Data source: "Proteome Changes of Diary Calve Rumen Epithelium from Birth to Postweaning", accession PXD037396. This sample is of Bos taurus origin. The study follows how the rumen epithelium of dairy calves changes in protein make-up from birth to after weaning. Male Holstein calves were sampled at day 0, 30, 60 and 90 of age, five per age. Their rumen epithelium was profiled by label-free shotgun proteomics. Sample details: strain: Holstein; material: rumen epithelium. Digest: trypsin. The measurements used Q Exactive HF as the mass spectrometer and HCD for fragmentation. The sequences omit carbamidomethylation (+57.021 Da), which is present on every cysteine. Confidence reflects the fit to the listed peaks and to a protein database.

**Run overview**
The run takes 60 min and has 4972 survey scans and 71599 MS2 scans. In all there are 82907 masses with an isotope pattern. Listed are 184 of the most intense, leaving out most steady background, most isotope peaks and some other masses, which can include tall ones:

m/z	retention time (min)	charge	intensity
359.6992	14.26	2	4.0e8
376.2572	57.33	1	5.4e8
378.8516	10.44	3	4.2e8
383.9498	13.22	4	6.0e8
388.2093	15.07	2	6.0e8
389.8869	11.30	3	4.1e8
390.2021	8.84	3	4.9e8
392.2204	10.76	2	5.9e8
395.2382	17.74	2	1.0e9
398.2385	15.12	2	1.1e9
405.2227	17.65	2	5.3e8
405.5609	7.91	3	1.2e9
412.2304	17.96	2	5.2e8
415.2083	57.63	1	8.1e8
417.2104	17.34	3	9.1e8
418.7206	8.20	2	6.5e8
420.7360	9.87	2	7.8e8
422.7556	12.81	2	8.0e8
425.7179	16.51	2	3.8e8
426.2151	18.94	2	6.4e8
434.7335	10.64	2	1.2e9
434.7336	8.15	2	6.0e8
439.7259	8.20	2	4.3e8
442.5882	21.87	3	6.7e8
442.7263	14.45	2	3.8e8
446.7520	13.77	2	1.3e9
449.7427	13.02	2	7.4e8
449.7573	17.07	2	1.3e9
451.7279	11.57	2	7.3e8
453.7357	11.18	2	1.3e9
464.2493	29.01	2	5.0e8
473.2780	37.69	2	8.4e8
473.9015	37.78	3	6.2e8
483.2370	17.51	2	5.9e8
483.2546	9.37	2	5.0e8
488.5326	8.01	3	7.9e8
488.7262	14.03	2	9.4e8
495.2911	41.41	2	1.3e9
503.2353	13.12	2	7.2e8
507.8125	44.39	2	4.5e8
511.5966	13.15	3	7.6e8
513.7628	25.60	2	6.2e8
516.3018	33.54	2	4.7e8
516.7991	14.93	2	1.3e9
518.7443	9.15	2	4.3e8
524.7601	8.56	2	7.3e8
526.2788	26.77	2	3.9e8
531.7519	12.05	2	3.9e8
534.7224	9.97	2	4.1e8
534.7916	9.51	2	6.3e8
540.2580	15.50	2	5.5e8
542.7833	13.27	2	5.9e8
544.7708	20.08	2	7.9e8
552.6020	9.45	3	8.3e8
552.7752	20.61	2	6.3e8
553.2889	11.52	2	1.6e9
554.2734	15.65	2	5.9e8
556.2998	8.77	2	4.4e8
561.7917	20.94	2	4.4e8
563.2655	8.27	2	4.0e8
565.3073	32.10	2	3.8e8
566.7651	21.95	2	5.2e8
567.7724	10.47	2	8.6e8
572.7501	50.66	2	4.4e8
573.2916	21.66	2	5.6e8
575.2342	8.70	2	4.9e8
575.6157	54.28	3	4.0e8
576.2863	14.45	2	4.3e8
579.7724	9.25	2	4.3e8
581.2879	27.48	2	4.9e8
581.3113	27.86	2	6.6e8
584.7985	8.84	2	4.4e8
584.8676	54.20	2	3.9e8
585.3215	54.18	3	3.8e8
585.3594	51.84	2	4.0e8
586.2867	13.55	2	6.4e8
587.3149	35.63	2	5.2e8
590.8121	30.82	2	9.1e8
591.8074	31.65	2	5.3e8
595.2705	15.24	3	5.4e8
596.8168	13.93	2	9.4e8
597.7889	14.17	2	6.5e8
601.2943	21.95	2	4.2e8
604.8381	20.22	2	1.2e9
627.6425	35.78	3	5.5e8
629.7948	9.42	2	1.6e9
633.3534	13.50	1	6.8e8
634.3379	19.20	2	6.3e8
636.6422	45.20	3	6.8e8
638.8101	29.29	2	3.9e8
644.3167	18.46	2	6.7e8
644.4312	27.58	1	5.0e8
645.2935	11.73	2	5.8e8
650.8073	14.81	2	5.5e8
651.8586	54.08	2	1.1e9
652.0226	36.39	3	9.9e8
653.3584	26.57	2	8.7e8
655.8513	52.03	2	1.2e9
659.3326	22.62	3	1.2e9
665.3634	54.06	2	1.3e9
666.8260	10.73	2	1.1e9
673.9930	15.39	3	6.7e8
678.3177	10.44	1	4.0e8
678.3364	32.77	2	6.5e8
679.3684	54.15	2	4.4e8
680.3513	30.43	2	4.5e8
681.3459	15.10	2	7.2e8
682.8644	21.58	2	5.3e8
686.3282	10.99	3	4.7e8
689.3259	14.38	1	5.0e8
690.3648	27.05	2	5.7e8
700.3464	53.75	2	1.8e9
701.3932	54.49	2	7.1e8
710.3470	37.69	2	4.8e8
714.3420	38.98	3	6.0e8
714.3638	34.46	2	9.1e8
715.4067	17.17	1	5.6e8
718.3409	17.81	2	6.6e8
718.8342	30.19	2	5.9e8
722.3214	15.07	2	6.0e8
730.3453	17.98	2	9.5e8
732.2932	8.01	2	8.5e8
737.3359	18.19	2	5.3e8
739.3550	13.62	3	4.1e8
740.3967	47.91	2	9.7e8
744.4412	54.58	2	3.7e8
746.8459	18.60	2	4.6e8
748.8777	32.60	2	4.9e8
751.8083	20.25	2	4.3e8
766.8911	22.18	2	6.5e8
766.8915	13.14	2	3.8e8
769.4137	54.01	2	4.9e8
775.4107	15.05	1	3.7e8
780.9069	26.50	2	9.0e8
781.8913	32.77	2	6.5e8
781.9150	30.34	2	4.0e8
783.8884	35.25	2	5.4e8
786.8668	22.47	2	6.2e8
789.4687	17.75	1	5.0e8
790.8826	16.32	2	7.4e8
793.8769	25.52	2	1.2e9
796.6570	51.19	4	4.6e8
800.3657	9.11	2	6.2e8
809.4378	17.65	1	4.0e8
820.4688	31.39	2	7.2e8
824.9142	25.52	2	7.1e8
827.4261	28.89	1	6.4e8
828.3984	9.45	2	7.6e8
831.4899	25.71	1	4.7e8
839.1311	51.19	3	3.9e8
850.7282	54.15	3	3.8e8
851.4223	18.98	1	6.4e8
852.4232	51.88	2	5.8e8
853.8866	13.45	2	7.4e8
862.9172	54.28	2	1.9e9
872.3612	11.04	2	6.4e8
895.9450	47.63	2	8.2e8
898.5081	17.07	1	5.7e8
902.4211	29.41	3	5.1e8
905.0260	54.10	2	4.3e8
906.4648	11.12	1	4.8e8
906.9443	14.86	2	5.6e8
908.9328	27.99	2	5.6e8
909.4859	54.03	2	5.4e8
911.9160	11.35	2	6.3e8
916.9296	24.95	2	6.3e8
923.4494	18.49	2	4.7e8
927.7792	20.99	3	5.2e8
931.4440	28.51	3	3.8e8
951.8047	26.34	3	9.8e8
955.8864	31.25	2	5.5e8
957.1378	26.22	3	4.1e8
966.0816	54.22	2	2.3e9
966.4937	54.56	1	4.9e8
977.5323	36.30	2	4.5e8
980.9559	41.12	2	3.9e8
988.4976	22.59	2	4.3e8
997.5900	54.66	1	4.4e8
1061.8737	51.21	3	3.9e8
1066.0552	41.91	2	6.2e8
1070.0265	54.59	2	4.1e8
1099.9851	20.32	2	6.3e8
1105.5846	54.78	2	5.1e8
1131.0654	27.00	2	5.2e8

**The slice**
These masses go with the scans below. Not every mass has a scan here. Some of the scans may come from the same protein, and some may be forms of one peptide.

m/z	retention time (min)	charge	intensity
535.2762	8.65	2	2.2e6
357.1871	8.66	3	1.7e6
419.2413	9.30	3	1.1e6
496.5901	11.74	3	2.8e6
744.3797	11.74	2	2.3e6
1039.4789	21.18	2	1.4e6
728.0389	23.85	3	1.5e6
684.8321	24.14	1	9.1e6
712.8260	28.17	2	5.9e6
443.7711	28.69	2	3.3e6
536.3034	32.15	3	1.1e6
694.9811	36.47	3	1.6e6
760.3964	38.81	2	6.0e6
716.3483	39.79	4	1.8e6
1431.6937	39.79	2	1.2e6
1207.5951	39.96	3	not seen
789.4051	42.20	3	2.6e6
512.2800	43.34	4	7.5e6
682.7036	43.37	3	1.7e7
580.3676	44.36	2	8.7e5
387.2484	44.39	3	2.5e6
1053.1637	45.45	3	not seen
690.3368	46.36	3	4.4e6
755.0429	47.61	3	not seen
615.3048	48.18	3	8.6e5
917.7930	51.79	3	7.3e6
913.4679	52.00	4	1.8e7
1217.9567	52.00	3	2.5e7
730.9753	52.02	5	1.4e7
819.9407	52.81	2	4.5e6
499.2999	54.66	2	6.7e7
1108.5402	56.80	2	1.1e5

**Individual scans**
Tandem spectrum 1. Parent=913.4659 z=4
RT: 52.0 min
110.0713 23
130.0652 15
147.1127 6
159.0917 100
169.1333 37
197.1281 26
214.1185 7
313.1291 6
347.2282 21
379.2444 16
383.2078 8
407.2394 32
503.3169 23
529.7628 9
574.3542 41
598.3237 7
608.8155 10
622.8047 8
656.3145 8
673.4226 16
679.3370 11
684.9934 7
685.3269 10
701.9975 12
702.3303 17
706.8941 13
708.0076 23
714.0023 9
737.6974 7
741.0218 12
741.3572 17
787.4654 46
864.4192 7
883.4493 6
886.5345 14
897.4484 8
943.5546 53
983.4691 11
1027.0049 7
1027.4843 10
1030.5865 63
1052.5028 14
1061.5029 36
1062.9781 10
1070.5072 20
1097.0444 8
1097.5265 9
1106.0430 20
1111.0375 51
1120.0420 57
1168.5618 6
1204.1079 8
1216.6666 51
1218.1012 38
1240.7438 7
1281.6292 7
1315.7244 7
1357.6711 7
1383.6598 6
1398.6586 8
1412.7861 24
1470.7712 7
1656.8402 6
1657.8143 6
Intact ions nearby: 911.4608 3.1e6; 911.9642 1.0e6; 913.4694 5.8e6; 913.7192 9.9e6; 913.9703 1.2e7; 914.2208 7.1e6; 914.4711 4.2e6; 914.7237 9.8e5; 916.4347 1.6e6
Possible sequences:
1. LGVHPLSCHGWILGEHGDSSVPVWSGVNVAGVSLK (0.99)
Peak assignments: 110.0713 -> immonium H | 147.1127 -> y1 | 159.0917 -> immonium W | 169.1333 -> int. VP-CO | 197.1281 -> int. VP | 214.1185 -> int. VN | 347.2282 -> y3 | 379.2444 -> a4 | 383.2078 -> int. PVW | 407.2394 -> b4 | 503.3169 -> y5 | 529.7628 -> b10 2+ | 574.3542 -> y6 | 622.8047 -> b11 2+ | 673.4226 -> y7 | 679.3370 -> b12 2+ | 684.9934 -> b19 3+ | 685.3269 -> b19 3+ M+1 | 706.8941 -> y14 2+ | 714.0023 -> b20 3+ | 787.4654 -> y8 | 886.5345 -> y9 | 897.4484 -> b16 2+ | 943.5546 -> y10 | 983.4691 -> b18 2+ | 1030.5865 -> y11 | 1061.5029 -> b20-H2O 2+ | 1070.5072 -> b20 2+ | 1111.0375 -> b21-H2O 2+ | 1120.0420 -> b21 2+ | 1168.5618 -> b22 2+ | 1216.6666 -> y12 | 1218.1012 -> b23 2+ | 1315.7244 -> y13 | 1357.6711 -> b12 | 1412.7861 -> y14 | 1470.7712 -> b13 | 1656.8402 -> b15

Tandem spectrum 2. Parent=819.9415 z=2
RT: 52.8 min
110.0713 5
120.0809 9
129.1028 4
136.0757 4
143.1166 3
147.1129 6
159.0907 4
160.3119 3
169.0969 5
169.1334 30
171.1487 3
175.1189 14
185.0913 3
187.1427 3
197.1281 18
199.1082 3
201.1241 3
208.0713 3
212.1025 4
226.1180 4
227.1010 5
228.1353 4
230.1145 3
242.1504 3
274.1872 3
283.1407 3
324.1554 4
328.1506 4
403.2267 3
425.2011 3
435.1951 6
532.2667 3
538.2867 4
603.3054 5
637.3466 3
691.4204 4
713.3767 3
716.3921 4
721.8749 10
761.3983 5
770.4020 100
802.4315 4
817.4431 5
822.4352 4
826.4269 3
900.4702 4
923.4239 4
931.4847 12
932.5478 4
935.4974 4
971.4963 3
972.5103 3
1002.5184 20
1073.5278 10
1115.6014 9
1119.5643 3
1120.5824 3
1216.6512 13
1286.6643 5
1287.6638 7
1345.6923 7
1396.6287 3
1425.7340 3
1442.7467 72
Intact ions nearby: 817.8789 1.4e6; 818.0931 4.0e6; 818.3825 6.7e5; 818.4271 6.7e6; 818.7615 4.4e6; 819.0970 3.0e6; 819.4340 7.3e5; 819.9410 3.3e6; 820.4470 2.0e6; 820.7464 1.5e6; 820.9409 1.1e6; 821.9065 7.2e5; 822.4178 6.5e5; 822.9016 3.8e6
Possible sequences:
1. VPPETLANTLAELDR (0.99)
Peak assignments: 169.1334 -> a2 | 175.1189 -> y1 | 197.1281 -> b2 | 199.1082 -> int. PE-CO | 227.1010 -> int. PE | 324.1554 -> int. PPE | 328.1506 -> int. PET | 403.2267 -> y3 | 425.2011 -> int. PPET | 532.2667 -> y4 | 538.2867 -> int. PPETL | 603.3054 -> y5 | 716.3921 -> y6 | 721.8749 -> y13 2+ | 761.3983 -> y14-H2O 2+ | 770.4020 -> y14 2+ | 817.4431 -> y7 | 822.4352 -> b8 | 931.4847 -> y8 | 1002.5184 -> y9 | 1115.6014 -> y10 | 1216.6512 -> y11 | 1345.6923 -> y12 | 1442.7467 -> y13

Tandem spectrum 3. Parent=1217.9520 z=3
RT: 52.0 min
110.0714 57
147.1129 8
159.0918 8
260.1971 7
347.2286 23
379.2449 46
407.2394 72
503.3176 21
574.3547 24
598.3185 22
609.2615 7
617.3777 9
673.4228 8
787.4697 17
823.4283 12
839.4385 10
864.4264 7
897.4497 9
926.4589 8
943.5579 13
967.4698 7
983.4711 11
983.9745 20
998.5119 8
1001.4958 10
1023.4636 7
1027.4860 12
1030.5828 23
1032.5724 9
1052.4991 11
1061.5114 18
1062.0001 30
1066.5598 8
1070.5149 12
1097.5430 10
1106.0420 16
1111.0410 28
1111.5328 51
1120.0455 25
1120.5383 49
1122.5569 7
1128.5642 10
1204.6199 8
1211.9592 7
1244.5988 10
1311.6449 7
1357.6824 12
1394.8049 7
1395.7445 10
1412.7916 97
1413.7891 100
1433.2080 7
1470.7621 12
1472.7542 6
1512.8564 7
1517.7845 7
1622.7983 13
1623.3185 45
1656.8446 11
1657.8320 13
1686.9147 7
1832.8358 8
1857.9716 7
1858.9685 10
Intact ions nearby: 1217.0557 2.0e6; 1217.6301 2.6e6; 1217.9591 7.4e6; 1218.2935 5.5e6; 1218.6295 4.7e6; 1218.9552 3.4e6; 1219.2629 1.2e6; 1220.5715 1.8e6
Possible sequences: unknown

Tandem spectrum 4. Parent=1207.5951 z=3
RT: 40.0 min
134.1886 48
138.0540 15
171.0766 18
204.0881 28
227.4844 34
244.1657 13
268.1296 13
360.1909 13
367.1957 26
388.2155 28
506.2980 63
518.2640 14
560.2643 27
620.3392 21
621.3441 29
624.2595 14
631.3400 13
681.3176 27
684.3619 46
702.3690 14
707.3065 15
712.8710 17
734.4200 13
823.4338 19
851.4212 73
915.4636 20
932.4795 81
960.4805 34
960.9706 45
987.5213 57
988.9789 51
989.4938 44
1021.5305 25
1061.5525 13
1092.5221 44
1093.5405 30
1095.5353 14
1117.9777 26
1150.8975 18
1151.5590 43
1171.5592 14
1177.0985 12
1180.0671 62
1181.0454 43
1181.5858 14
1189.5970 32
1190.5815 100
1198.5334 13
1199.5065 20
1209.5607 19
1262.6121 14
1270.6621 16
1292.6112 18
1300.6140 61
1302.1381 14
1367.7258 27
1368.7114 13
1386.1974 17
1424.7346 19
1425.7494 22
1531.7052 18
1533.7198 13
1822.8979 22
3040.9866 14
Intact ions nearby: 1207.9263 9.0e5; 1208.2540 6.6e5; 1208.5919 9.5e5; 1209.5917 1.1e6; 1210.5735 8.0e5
Possible sequences: none found

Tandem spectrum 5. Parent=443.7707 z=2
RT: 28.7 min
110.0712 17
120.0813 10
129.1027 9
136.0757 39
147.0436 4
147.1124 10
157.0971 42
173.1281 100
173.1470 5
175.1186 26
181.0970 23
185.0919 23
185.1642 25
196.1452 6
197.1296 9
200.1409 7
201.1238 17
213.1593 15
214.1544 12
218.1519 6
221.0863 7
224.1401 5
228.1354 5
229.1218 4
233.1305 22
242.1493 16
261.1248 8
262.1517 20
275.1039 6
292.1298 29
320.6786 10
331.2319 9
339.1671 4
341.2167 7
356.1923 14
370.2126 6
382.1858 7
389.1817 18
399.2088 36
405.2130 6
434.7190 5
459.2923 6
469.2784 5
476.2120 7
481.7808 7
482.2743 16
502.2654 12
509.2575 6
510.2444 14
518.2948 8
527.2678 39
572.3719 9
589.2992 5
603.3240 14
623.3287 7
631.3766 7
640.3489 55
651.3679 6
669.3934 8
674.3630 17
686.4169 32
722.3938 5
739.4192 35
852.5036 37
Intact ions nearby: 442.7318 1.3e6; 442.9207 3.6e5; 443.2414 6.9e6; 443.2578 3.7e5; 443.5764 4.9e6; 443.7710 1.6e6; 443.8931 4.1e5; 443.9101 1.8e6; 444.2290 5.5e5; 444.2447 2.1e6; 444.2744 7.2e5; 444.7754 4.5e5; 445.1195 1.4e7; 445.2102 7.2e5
Possible sequences:
1. SLNLQLAK (0.99)
Peak assignments: 129.1027 -> y1-H2O | 147.1124 -> y1 | 173.1281 -> a2 | 200.1409 -> y2-H2O | 201.1238 -> b2 | 218.1519 -> y2 | 331.2319 -> y3 | 459.2923 -> y4 | 572.3719 -> y5 | 669.3934 -> b6 | 686.4169 -> y6
Likely interfering peptide: SPYQLVLQHSR (3+, m/z 443.24): 175.1186 -> y1 | 185.0919 -> b2 | 262.1517 -> y2 | 399.2088 -> y3 | 476.2120 -> b4 | 527.2678 -> y4 | 589.2992 -> b5 | 640.3489 -> y5 | 739.4192 -> y6 | 852.5036 -> y7

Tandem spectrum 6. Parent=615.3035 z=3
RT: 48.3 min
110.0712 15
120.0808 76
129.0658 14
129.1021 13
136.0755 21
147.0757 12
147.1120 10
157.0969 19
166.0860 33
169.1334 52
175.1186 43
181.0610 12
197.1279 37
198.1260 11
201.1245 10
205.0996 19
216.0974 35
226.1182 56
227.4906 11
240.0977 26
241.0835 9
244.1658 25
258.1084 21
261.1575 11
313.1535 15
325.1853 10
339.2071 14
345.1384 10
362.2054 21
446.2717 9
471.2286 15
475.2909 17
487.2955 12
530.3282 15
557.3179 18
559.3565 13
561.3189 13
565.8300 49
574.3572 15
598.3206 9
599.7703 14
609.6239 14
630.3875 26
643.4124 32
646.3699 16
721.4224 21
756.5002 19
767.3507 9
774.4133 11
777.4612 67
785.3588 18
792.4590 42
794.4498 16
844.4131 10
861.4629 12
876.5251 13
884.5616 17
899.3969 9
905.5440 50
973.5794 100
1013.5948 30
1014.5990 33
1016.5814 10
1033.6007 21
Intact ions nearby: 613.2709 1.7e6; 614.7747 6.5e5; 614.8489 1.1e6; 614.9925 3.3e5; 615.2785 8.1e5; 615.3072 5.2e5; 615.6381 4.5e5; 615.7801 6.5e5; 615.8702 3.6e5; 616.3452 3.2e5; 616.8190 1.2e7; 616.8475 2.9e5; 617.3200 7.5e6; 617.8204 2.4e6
Possible sequences: unassigned

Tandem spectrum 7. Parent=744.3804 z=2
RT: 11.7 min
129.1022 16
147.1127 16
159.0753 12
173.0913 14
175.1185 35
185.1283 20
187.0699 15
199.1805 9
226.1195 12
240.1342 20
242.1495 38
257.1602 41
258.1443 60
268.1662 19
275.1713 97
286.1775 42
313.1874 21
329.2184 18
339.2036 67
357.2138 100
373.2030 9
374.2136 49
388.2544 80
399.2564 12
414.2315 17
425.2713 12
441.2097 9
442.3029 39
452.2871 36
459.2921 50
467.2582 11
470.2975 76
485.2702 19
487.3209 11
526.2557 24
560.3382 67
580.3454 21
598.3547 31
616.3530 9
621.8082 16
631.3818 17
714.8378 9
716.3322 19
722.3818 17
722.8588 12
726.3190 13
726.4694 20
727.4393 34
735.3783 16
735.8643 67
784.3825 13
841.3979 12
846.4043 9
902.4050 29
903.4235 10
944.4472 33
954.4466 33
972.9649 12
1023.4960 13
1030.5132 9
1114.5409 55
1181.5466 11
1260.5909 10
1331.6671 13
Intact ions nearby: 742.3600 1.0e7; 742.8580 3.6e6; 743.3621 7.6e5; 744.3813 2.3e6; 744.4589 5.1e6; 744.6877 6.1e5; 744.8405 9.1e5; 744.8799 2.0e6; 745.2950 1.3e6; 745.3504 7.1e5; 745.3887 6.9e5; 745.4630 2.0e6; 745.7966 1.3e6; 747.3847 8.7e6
Possible sequences:
1. RAETALGGAATDAQR (0.90)
Peak assignments: 175.1185 -> y1 | 374.2136 -> y3 | 441.2097 -> b4-NH3 | 621.8082 -> y13-H2O 2+ | 735.3783 -> p-H2O 2+ | 735.8643 -> p-NH3 2+ | 846.4043 -> y9 | 1030.5132 -> y11 | 1114.5409 -> b12 | 1331.6671 -> y14

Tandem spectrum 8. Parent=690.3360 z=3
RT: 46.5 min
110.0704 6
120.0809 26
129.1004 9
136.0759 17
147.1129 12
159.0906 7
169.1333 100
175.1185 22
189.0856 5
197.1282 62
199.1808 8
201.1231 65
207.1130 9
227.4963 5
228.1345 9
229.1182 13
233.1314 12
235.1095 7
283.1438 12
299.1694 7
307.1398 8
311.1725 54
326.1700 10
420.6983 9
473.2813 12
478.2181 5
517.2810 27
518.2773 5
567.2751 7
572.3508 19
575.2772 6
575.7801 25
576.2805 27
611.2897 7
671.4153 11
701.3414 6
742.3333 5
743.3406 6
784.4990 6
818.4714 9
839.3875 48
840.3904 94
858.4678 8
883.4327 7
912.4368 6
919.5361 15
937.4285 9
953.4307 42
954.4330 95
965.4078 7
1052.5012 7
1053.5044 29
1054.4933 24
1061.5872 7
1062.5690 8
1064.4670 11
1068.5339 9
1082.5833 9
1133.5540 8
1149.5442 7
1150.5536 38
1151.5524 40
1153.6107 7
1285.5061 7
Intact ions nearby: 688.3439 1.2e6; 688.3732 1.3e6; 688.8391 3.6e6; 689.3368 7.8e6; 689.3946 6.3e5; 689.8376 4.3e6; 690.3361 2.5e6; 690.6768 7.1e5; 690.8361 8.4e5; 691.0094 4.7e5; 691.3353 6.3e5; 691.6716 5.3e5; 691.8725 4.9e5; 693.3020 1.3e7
Possible sequences:
1. GTWESHPETMELVVLQGR (0.60)
2. something else (0.40)
Peak assignments: 110.0704 -> immonium H | 159.0906 -> immonium W | 175.1185 -> y1 | 473.2813 -> y4 | 572.3508 -> y5 | 671.4153 -> y6 | 784.4990 -> y7 | 1285.5061 -> b11
Likely interfering peptide: DIPVNPMCIYR (2+, m/z 689.34): 229.1182 -> b2 | 326.1700 -> b3 | 611.2897 -> y4 | 742.3333 -> y5 | 839.3875 -> y6 | 953.4307 -> y7 | 1052.5012 -> y8 | 1149.5442 -> y9

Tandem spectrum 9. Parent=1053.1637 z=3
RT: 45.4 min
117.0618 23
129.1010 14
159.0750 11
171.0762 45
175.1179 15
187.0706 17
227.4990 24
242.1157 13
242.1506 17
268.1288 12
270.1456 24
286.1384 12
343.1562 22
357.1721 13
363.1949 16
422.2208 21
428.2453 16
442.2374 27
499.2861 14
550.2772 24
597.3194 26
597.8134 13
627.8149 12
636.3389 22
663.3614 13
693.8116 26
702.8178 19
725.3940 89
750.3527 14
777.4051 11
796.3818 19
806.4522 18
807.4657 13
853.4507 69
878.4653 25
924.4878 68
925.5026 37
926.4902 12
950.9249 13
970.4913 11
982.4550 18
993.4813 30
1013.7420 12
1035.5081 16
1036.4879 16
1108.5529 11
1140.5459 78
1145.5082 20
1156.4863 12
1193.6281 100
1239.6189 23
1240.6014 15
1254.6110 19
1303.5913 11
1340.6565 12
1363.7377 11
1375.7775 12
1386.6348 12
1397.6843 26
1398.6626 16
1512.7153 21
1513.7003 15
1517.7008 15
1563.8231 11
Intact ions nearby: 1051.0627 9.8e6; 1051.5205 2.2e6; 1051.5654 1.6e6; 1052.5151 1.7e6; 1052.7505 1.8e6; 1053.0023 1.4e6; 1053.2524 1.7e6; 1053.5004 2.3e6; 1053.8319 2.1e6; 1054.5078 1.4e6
Possible sequences:
1. KGDVVHCWYTGTLQDGTVFDTNIQTSSK (0.99)
Peak assignments: 129.1010 -> y1-H2O | 357.1721 -> int. LQD | 422.2208 -> y4 | 499.2861 -> b5 | 550.2772 -> y5 | 636.3389 -> b6 | 663.3614 -> y6 | 693.8116 -> b12-H2O 2+ | 702.8178 -> b12 2+ | 750.3527 -> b13-H2O 2+ | 777.4051 -> y7 | 796.3818 -> b7 | 878.4653 -> y8 | 950.9249 -> b17-H2O 2+ | 982.4550 -> b8 | 993.4813 -> y9 | 1140.5459 -> y10 | 1145.5082 -> b9 | 1239.6189 -> y11 | 1303.5913 -> b11 | 1340.6565 -> y12 | 1386.6348 -> b12-H2O | 1397.6843 -> y13 | 1512.7153 -> y14 | 1517.7008 -> b13

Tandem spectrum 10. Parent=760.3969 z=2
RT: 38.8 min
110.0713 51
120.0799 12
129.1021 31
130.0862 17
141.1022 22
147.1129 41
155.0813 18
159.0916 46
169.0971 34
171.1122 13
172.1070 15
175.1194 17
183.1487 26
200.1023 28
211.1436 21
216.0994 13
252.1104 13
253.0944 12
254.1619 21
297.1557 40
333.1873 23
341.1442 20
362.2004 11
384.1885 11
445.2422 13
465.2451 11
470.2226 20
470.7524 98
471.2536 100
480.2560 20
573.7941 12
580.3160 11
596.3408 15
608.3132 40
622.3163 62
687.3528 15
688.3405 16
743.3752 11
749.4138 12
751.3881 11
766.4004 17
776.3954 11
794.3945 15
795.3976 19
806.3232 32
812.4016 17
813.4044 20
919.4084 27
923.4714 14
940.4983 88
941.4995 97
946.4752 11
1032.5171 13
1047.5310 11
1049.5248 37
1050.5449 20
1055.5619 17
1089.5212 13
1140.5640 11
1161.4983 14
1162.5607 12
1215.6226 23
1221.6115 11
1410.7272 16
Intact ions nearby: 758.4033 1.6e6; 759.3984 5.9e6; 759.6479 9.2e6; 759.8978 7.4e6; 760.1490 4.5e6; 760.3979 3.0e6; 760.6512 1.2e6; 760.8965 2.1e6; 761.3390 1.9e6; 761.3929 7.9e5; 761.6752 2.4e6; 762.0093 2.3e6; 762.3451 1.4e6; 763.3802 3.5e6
Possible sequences:
1. QAGTISMDLQLTNK (0.90)
Peak assignments: 129.1021 -> y1-H2O | 130.0862 -> y1-NH3 | 147.1129 -> y1 | 172.1070 -> a2 | 200.1023 -> b2 | 341.1442 -> b4-NH3 | 362.2004 -> y3 | 471.2536 -> b5 | 687.3528 -> y13-H2O 2+ | 751.3881 -> p-H2O 2+ | 1049.5248 -> y9 | 1140.5640 -> b11-H2O

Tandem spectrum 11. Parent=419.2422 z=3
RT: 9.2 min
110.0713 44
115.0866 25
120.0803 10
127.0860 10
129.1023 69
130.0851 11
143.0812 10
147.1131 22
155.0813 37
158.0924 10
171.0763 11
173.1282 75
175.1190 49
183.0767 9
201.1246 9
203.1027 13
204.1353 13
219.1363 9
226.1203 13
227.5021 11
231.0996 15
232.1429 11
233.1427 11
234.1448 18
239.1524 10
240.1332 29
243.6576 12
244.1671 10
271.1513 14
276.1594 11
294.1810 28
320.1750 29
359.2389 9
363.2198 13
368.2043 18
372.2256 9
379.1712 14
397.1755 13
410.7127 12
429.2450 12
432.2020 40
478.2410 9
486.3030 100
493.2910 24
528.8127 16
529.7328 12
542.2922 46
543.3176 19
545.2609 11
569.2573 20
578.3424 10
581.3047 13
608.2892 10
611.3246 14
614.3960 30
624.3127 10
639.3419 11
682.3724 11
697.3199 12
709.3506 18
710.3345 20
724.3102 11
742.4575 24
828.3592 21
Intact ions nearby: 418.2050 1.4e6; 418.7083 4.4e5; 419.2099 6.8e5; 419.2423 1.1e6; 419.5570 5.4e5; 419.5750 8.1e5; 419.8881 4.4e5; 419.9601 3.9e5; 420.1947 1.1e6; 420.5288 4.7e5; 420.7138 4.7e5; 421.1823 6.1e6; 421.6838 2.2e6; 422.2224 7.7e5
Possible sequences:
1. QAAGSVQKPLTR (0.99)
Peak assignments: 158.0924 -> y1-NH3 | 175.1190 -> y1 | 183.0767 -> b2-NH3 | 243.6576 -> y4 2+ | 363.2198 -> y6-NH3 2+ | 372.2256 -> y3-NH3 | 486.3030 -> y4 | 493.2910 -> y9 2+ | 528.8127 -> y10 2+ | 614.3960 -> y5 | 624.3127 -> b7-H2O | 742.4575 -> y6

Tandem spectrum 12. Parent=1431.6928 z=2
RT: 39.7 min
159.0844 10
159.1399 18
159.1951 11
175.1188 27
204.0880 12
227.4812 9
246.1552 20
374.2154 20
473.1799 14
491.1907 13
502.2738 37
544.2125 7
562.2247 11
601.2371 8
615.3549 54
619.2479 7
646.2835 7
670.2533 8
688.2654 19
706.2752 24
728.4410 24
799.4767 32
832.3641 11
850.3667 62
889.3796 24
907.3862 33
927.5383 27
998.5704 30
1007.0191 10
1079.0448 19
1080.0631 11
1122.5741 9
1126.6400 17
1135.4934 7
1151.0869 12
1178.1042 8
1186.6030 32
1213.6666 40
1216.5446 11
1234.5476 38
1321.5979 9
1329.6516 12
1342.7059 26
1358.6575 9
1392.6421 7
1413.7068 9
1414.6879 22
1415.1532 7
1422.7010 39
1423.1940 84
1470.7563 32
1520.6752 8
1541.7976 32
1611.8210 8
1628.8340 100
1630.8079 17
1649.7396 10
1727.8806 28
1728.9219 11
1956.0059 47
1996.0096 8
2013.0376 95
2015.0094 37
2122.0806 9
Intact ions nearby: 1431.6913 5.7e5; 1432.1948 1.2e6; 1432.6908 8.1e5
Possible sequences:
1. FGGGGDAGSKGPM[+15.9949]VSAQESQAQAILQQAR (0.98)
Peak assignments: 175.1188 -> y1 | 246.1552 -> y2 | 374.2154 -> y3 | 473.1799 -> b6-H2O | 491.1907 -> b6 | 502.2738 -> y4 | 544.2125 -> b7-H2O | 562.2247 -> b7 | 601.2371 -> b8-H2O | 615.3549 -> y5 | 619.2479 -> b8 | 688.2654 -> b9-H2O | 706.2752 -> b9 | 728.4410 -> y6 | 799.4767 -> y7 | 927.5383 -> y8 | 998.5704 -> y9 | 1079.0448 -> y20 2+ | 1122.5741 -> y21 2+ | 1126.6400 -> y10 | 1135.4934 -> b13 | 1151.0869 -> y22 2+ | 1178.1042 -> y23-NH3 2+ | 1186.6030 -> y23 2+ | 1213.6666 -> y11 | 1216.5446 -> b14-H2O | 1234.5476 -> b14 | 1321.5979 -> b15 | 1329.6516 -> y27 2+ | 1342.7059 -> y12 | 1392.6421 -> b16 | 1422.7010 -> p-H2O 2+ | 1423.1940 -> p-NH3 2+ | 1470.7563 -> y13 | 1520.6752 -> b17 | 1541.7976 -> y14 | 1611.8210 -> y15-NH3 | 1628.8340 -> y15 | 1649.7396 -> b18 | 1727.8806 -> y16

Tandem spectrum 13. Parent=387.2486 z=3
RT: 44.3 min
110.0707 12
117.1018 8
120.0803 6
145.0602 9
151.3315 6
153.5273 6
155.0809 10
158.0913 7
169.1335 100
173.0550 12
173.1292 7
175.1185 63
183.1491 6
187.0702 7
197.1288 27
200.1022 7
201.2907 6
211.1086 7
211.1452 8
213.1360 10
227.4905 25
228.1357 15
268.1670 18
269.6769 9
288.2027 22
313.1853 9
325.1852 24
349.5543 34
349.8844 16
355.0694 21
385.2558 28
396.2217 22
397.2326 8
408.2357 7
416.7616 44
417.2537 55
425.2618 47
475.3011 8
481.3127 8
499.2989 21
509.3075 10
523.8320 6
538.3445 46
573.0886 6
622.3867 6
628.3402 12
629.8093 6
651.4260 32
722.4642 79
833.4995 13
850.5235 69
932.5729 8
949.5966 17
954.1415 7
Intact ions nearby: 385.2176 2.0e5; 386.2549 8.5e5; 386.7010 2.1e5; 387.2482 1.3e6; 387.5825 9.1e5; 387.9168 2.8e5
Possible sequences:
1. IPVQALLHLR (0.99)
Peak assignments: 110.0707 -> immonium H | 158.0913 -> y1-NH3 | 169.1335 -> int. PV-CO | 175.1185 -> y1 | 183.1491 -> a2 | 197.1288 -> int. PV | 200.1022 -> int. QA | 211.1452 -> b2 | 213.1360 -> y3 2+ | 228.1357 -> int. VQ | 269.6769 -> y4 2+ | 288.2027 -> y2 | 313.1853 -> int. QAL | 325.1852 -> int. PVQ | 349.5543 -> y9 3+ | 396.2217 -> int. PVQA | 408.2357 -> y3-NH3 | 417.2537 -> y7-NH3 2+ | 425.2618 -> y3 | 475.3011 -> y8 2+ | 481.3127 -> a5 | 509.3075 -> b5 | 523.8320 -> y9 2+ | 538.3445 -> y4 | 622.3867 -> b6 | 651.4260 -> y5 | 722.4642 -> y6 | 833.4995 -> y7-NH3 | 850.5235 -> y7 | 932.5729 -> y8-NH3 | 949.5966 -> y8

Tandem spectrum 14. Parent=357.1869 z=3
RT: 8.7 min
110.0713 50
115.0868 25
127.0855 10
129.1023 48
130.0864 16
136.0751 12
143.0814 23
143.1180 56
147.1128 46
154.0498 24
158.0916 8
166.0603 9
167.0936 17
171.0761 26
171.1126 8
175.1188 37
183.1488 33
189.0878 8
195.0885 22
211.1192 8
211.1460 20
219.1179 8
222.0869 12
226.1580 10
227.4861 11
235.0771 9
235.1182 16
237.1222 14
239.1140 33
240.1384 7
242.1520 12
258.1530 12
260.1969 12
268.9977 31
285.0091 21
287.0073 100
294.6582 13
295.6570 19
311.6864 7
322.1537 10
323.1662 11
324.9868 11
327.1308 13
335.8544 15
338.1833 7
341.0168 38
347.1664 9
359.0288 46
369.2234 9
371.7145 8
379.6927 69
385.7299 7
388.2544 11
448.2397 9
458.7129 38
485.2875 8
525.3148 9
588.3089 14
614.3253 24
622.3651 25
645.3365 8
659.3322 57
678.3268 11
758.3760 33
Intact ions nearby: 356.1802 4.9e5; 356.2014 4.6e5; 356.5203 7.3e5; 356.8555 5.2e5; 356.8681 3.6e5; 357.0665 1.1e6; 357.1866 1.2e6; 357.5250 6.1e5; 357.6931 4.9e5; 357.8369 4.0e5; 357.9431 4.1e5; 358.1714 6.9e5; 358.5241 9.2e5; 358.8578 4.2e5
Possible sequences:
1. SM[+15.9949]VNPHIQK (0.90)
Peak assignments: 110.0713 -> immonium H | 129.1023 -> y1-H2O | 130.0864 -> y1-NH3 | 147.1128 -> y1 | 171.0761 -> b2-CH4SO | 235.0771 -> b2 | 311.6864 -> y5 2+ | 335.8544 -> p-CH4SO 3+ | 388.2544 -> y3 | 525.3148 -> y4 | 622.3651 -> y5

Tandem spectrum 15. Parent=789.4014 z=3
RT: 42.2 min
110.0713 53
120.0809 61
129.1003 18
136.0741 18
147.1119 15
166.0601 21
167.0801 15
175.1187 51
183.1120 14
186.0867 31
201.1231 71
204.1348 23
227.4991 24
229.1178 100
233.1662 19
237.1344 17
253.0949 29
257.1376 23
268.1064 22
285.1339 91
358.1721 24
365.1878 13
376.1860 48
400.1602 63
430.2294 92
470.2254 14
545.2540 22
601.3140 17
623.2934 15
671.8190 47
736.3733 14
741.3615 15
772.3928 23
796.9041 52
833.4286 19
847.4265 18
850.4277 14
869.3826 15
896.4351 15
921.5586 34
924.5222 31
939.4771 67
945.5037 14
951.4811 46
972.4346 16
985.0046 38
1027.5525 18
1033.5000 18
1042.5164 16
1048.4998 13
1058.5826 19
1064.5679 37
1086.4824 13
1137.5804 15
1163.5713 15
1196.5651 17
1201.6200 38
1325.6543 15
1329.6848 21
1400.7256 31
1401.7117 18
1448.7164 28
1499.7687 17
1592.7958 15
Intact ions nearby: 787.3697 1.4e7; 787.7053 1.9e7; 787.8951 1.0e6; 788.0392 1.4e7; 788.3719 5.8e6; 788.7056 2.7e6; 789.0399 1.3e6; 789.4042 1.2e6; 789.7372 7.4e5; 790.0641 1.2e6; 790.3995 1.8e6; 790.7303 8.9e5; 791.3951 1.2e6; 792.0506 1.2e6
Possible sequences:
1. EVFLPSTPGLGMHVEVKDPEGK (0.99)
Peak assignments: 110.0713 -> immonium H | 120.0809 -> immonium F | 129.1003 -> y1-H2O | 147.1119 -> y1 | 201.1231 -> a2 | 204.1348 -> y2 | 229.1178 -> b2 | 358.1721 -> b3-H2O | 376.1860 -> b3 | 430.2294 -> y4 | 470.2254 -> int. KDPE | 545.2540 -> y5 | 796.9041 -> y15 2+ | 847.4265 -> b16 2+ | 939.4771 -> y18 2+ | 1137.5804 -> y10 | 1325.6543 -> y12 | 1592.7958 -> y15

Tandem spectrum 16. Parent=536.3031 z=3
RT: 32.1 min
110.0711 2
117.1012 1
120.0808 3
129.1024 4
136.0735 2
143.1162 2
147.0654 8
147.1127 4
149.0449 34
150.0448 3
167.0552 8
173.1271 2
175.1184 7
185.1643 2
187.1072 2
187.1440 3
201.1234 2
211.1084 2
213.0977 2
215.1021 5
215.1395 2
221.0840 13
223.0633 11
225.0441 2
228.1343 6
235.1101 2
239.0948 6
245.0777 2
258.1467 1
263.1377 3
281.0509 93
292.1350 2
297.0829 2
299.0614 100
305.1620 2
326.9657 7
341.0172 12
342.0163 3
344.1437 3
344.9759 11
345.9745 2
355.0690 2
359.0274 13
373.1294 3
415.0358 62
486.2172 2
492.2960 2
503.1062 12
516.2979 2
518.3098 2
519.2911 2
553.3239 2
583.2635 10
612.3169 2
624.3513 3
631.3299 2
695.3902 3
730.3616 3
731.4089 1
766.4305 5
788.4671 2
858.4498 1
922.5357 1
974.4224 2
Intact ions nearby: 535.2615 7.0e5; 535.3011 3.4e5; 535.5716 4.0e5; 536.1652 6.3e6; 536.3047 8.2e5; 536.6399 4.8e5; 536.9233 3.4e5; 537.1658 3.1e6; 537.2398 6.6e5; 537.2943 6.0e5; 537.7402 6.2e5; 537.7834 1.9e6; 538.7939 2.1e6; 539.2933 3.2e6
Possible sequences:
1. VQVLGSTGVAAAAGLHR (0.90)
Peak assignments: 110.0711 -> immonium H | 175.1184 -> y1 | 211.1084 -> b2-NH3 | 228.1343 -> b2 | 553.3239 -> y5 | 624.3513 -> y6 | 695.3902 -> y7 | 766.4305 -> y8 | 922.5357 -> y10

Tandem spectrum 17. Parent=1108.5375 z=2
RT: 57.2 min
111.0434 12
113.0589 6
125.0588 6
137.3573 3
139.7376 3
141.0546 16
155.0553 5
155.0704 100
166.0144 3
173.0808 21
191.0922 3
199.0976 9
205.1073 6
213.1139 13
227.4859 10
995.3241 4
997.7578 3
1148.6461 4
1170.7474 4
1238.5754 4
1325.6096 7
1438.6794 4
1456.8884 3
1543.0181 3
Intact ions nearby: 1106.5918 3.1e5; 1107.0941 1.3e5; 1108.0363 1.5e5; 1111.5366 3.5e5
Possible sequences: unidentified

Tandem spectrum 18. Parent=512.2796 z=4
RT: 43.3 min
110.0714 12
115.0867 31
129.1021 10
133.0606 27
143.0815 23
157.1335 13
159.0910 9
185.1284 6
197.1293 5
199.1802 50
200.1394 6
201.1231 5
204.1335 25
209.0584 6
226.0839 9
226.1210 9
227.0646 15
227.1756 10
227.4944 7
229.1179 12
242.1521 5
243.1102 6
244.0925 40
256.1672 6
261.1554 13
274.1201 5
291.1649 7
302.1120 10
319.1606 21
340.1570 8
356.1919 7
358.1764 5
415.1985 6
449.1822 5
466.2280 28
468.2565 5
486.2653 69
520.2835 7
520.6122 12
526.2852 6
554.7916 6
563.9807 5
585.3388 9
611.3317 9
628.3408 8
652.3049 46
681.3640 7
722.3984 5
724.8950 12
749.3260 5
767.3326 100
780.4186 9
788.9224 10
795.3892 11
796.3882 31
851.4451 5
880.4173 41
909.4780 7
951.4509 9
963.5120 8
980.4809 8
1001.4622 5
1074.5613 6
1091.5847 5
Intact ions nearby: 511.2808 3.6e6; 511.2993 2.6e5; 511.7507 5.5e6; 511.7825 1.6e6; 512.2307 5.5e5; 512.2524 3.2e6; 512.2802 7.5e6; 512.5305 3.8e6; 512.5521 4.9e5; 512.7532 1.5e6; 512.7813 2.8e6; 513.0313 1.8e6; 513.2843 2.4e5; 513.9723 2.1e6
Possible sequences:
1. DQLIQNLLKEEHVPQNK (0.99)
Peak assignments: 110.0714 -> immonium H | 129.1021 -> y1-H2O | 226.0839 -> b2-H2O | 227.0646 -> b2-NH3 | 244.0925 -> b2 | 261.1554 -> y2 | 356.1919 -> int. IQN | 468.2565 -> y4-H2O | 486.2653 -> y4 | 526.2852 -> y13 3+ | 554.7916 -> y9 2+ | 563.9807 -> y14 3+ | 585.3388 -> y5 | 611.3317 -> y10 2+ | 722.3984 -> y6 | 724.8950 -> y12 2+ | 780.4186 -> y13-NH3 2+ | 788.9224 -> y13 2+ | 851.4451 -> y7 | 980.4809 -> y8

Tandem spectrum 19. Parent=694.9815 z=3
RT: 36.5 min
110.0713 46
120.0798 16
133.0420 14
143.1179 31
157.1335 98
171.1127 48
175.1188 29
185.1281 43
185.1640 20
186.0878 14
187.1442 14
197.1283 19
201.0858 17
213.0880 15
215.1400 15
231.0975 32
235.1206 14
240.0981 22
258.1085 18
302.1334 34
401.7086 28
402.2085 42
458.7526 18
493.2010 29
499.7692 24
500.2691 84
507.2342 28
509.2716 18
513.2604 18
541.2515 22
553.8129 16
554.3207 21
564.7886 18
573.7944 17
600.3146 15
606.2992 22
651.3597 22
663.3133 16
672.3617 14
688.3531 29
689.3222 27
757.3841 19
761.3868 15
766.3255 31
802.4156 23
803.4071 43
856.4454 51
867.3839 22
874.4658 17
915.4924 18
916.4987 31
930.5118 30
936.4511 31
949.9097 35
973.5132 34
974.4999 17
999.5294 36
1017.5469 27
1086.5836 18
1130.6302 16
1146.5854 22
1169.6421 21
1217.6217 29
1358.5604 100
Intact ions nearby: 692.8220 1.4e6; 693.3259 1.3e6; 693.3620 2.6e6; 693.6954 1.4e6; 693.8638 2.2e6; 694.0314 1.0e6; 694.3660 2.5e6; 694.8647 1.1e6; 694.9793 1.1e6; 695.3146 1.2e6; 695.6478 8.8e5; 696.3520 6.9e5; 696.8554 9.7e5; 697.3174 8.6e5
Possible sequences:
1. ALGQAFHPSCFTCVTCAR (0.90)
Peak assignments: 110.0713 -> immonium H | 120.0798 -> immonium F | 133.0420 -> immonium C(cam) | 157.1335 -> a2 | 175.1188 -> y1 | 185.1281 -> b2 | 507.2342 -> y4 | 606.2992 -> y5 | 766.3255 -> y6 | 867.3839 -> y7 | 949.9097 -> y16 2+ | 1358.5604 -> y11

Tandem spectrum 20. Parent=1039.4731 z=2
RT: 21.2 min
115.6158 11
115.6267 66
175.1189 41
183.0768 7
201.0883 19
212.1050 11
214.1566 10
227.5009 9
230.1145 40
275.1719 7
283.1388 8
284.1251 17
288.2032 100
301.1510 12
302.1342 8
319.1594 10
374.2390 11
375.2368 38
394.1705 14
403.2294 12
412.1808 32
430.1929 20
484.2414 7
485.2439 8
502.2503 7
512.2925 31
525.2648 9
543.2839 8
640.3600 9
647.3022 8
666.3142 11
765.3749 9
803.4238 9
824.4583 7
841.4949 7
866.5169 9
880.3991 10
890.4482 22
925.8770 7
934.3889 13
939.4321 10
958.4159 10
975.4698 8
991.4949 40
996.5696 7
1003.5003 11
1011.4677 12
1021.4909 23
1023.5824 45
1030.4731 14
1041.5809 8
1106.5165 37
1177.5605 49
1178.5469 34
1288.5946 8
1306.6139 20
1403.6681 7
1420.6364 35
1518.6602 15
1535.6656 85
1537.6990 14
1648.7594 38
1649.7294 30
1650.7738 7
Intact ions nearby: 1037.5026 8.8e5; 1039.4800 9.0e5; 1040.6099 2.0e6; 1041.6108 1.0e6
Possible sequences:
1. EATQIDNEADTSYQHSLR (0.99)
Peak assignments: 175.1189 -> y1 | 183.0768 -> b2-H2O | 201.0883 -> b2 | 212.1050 -> int. TQ-H2O | 230.1145 -> int. TQ | 283.1388 -> int. ATQ-H2O | 284.1251 -> b3-H2O | 288.2032 -> y2 | 301.1510 -> int. ATQ | 302.1342 -> b3 | 375.2368 -> y3 | 412.1808 -> b4-H2O | 430.1929 -> b4 | 512.2925 -> y4 | 525.2648 -> b5-H2O | 543.2839 -> b5 | 640.3600 -> y5 | 803.4238 -> y6 | 880.3991 -> y15-NH3 2+ | 890.4482 -> y7 | 939.4321 -> y16 2+ | 991.4949 -> y8 | 1030.4731 -> p-H2O 2+ | 1106.5165 -> y9 | 1177.5605 -> y10 | 1288.5946 -> y11-H2O | 1306.6139 -> y11 | 1420.6364 -> y12 | 1518.6602 -> y13-NH3 | 1535.6656 -> y13 | 1648.7594 -> y14

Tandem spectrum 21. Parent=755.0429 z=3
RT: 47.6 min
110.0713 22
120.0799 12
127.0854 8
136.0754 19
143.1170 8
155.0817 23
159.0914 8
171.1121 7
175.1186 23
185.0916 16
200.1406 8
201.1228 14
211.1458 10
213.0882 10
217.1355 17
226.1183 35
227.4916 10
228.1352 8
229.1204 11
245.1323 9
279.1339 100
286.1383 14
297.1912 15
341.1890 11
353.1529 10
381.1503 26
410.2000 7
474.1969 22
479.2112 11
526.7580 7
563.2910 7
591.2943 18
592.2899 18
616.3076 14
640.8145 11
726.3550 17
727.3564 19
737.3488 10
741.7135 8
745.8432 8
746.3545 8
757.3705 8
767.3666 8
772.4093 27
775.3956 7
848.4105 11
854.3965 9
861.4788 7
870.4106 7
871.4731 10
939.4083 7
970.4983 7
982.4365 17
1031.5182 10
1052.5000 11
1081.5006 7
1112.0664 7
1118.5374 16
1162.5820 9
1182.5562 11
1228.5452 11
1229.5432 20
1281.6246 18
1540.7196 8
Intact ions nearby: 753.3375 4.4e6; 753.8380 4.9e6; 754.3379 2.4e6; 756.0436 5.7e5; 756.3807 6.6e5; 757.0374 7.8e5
Possible sequences:
1. GPAVGIDLGTTYSCVGVFQHGK (0.90)
Peak assignments: 110.0713 -> immonium H | 120.0799 -> immonium F | 127.0854 -> a2 | 136.0754 -> immonium Y | 155.0817 -> b2 | 226.1183 -> b3 | 228.1352 -> int. AVG | 286.1383 -> int. GID | 341.1890 -> y3 | 772.4093 -> y7 | 871.4731 -> y8 | 1031.5182 -> y9 | 1118.5374 -> y10 | 1540.7196 -> y14

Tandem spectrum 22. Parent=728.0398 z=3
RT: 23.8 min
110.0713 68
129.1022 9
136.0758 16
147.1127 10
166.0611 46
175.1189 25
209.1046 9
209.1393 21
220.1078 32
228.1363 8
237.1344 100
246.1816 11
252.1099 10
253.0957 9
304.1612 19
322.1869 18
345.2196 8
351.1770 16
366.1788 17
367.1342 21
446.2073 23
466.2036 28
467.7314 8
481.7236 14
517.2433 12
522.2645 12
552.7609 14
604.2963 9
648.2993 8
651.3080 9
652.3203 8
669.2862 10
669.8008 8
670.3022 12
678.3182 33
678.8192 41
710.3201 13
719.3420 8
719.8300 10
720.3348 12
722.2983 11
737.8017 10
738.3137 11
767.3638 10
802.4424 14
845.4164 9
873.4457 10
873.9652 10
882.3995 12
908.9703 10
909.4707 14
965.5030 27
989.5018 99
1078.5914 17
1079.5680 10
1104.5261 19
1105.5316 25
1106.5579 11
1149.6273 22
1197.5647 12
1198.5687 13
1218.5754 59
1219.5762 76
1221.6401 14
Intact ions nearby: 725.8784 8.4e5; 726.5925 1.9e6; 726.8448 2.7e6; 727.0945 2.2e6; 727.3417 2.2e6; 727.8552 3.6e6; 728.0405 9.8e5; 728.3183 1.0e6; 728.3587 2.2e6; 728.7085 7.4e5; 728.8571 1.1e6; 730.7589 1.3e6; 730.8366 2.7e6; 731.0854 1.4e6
Possible sequences:
1. IDHAGFSPHAAIYSTRPDVK (0.90)
Peak assignments: 110.0713 -> immonium H | 129.1022 -> y1-H2O | 136.0758 -> immonium Y | 147.1127 -> y1 | 246.1816 -> y2 | 366.1788 -> b3 | 481.7236 -> b9 2+ | 517.2433 -> b10 2+ | 552.7609 -> b11 2+ | 710.3201 -> b7-H2O | 802.4424 -> y7 | 873.4457 -> y16 2+ | 908.9703 -> y17 2+ | 909.4707 -> y17 2+ M+1 | 965.5030 -> y8 | 1078.5914 -> y9 | 1104.5261 -> b11 | 1105.5316 -> b11 M+1 | 1149.6273 -> y10

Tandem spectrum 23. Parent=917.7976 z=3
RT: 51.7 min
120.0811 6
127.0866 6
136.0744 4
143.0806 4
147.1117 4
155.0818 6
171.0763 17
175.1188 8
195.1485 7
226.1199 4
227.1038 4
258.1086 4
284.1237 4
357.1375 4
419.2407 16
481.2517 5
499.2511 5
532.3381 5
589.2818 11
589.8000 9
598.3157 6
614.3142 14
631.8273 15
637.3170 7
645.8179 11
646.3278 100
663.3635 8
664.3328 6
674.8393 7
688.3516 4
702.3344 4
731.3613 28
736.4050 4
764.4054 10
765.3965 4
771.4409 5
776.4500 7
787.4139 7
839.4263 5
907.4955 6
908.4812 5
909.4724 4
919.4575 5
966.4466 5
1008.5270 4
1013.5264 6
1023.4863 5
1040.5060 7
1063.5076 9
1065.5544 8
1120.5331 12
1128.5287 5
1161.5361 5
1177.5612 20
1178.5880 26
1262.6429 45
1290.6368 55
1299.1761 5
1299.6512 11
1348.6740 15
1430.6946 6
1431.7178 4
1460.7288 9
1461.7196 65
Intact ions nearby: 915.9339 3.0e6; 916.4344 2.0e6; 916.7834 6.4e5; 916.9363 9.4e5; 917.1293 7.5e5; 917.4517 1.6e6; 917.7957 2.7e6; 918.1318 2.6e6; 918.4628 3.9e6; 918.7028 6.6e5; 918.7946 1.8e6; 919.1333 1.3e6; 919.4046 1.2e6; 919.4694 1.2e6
Possible sequences:
1. GPP[+15.9949]GRP[+15.9949]GLP[+15.9949]GADGLP[+15.9949]GP[+15.9949]P[+15.9949]GTMLMLPFR (0.60)
2. GP[+15.9949]PGRP[+15.9949]GLP[+15.9949]GADGLP[+15.9949]GP[+15.9949]P[+15.9949]GTMLMLPFR (0.10)
3. something else (0.30)
The peaks do not settle the modification site.
Peak assignments for the leading candidate: 120.0811 -> immonium F | 127.0866 -> a2 | 143.0806 -> int. P[+15.9949]G-CO | 155.0818 -> b2 | 171.0763 -> int. P[+15.9949]G | 175.1188 -> y1 | 227.1038 -> int. P[+15.9949]P[+15.9949] | 284.1237 -> int. P[+15.9949]GP[+15.9949] | 357.1375 -> int. P[+15.9949]GAD | 419.2407 -> y3 | 481.2517 -> b5 | 589.2818 -> b13 2+ | 589.8000 -> y10 2+ | 637.3170 -> b14-NH3 2+ | 645.8179 -> b14 2+ | 646.3278 -> y11 2+ | 663.3635 -> y5 | 674.8393 -> y12 2+ | 731.3613 -> y13 2+ | 736.4050 -> a8 | 764.4054 -> b8 | 776.4500 -> y6 | 907.4955 -> y7 | 1008.5270 -> y8 | 1065.5544 -> y9 | 1120.5331 -> b12 | 1177.5612 -> b13 | 1178.5880 -> y10 | 1262.6429 -> a14 | 1290.6368 -> b14 | 1348.6740 -> y12 | 1460.7288 -> b16 | 1461.7196 -> y13

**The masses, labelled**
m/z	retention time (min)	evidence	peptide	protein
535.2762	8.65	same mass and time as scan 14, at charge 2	SM[+15.9949]VNPHIQK	CISD1
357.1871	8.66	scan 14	SM[+15.9949]VNPHIQK	CISD1
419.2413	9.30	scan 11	QAAGSVQKPLTR	NOLC1
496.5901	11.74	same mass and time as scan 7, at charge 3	RAETALGGAATDAQR	LAMC2
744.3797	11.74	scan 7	RAETALGGAATDAQR	LAMC2
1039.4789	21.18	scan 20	EATQIDNEADTSYQHSLR	LAMC2
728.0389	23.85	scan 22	IDHAGFSPHAAIYSTRPDVK	ADD3
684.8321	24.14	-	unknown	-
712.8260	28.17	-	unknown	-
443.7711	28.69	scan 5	SLNLQLAK	LAMC2
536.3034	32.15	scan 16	VQVLGSTGVAAAAGLHR	NAGLU
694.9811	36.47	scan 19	ALGQAFHPSCFTCVTCAR	FBLIM1
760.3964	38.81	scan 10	QAGTISMDLQLTNK	AP1B1
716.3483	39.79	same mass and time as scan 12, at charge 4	FGGGGDAGSKGPM[+15.9949]VSAQESQAQAILQQAR	COL5A1
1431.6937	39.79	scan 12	FGGGGDAGSKGPM[+15.9949]VSAQESQAQAILQQAR	COL5A1
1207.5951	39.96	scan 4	unknown	-
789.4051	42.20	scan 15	EVFLPSTPGLGMHVEVKDPEGK	TMED4
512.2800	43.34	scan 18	DQLIQNLLKEEHVPQNK	LDHA
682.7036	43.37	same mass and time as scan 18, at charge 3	DQLIQNLLKEEHVPQNK	LDHA
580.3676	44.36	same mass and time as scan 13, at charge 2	IPVQALLHLR	GNL1
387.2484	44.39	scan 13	IPVQALLHLR	GNL1
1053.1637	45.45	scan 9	KGDVVHCWYTGTLQDGTVFDTNIQTSSK	FKBP3
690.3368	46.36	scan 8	GTWESHPETMELVVLQGR (uncertain)	GNL1, if the peptide is right
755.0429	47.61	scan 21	GPAVGIDLGTTYSCVGVFQHGK	HSPA8
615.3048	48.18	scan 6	unknown	-
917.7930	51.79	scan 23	GPP[+15.9949]GRP[+15.9949]GLP[+15.9949]GADGLP[+15.9949]GP[+15.9949]P[+15.9949]GTMLMLPFR (uncertain)	COL5A1, if the peptide is right
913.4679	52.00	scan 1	LGVHPLSCHGWILGEHGDSSVPVWSGVNVAGVSLK	LDHA
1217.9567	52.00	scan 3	unknown	-
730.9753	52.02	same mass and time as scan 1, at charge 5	LGVHPLSCHGWILGEHGDSSVPVWSGVNVAGVSLK	LDHA
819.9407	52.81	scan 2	VPPETLANTLAELDR	GSTT2
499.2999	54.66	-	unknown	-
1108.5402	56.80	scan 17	unknown	-

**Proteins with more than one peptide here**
- Scans 1 and 18: 2 peptides of L-lactate dehydrogenase A chain (LDHA, P19858). These scans cover residues 6-22 and 178-212 of its 332 residues.
- Scans 5, 7 and 20: 3 peptides of Laminin subunit gamma-2 (LAMC2, A0AAA9ST58). These scans cover residues 677-684, 832-849 and 990-1004 of its 1191 residues.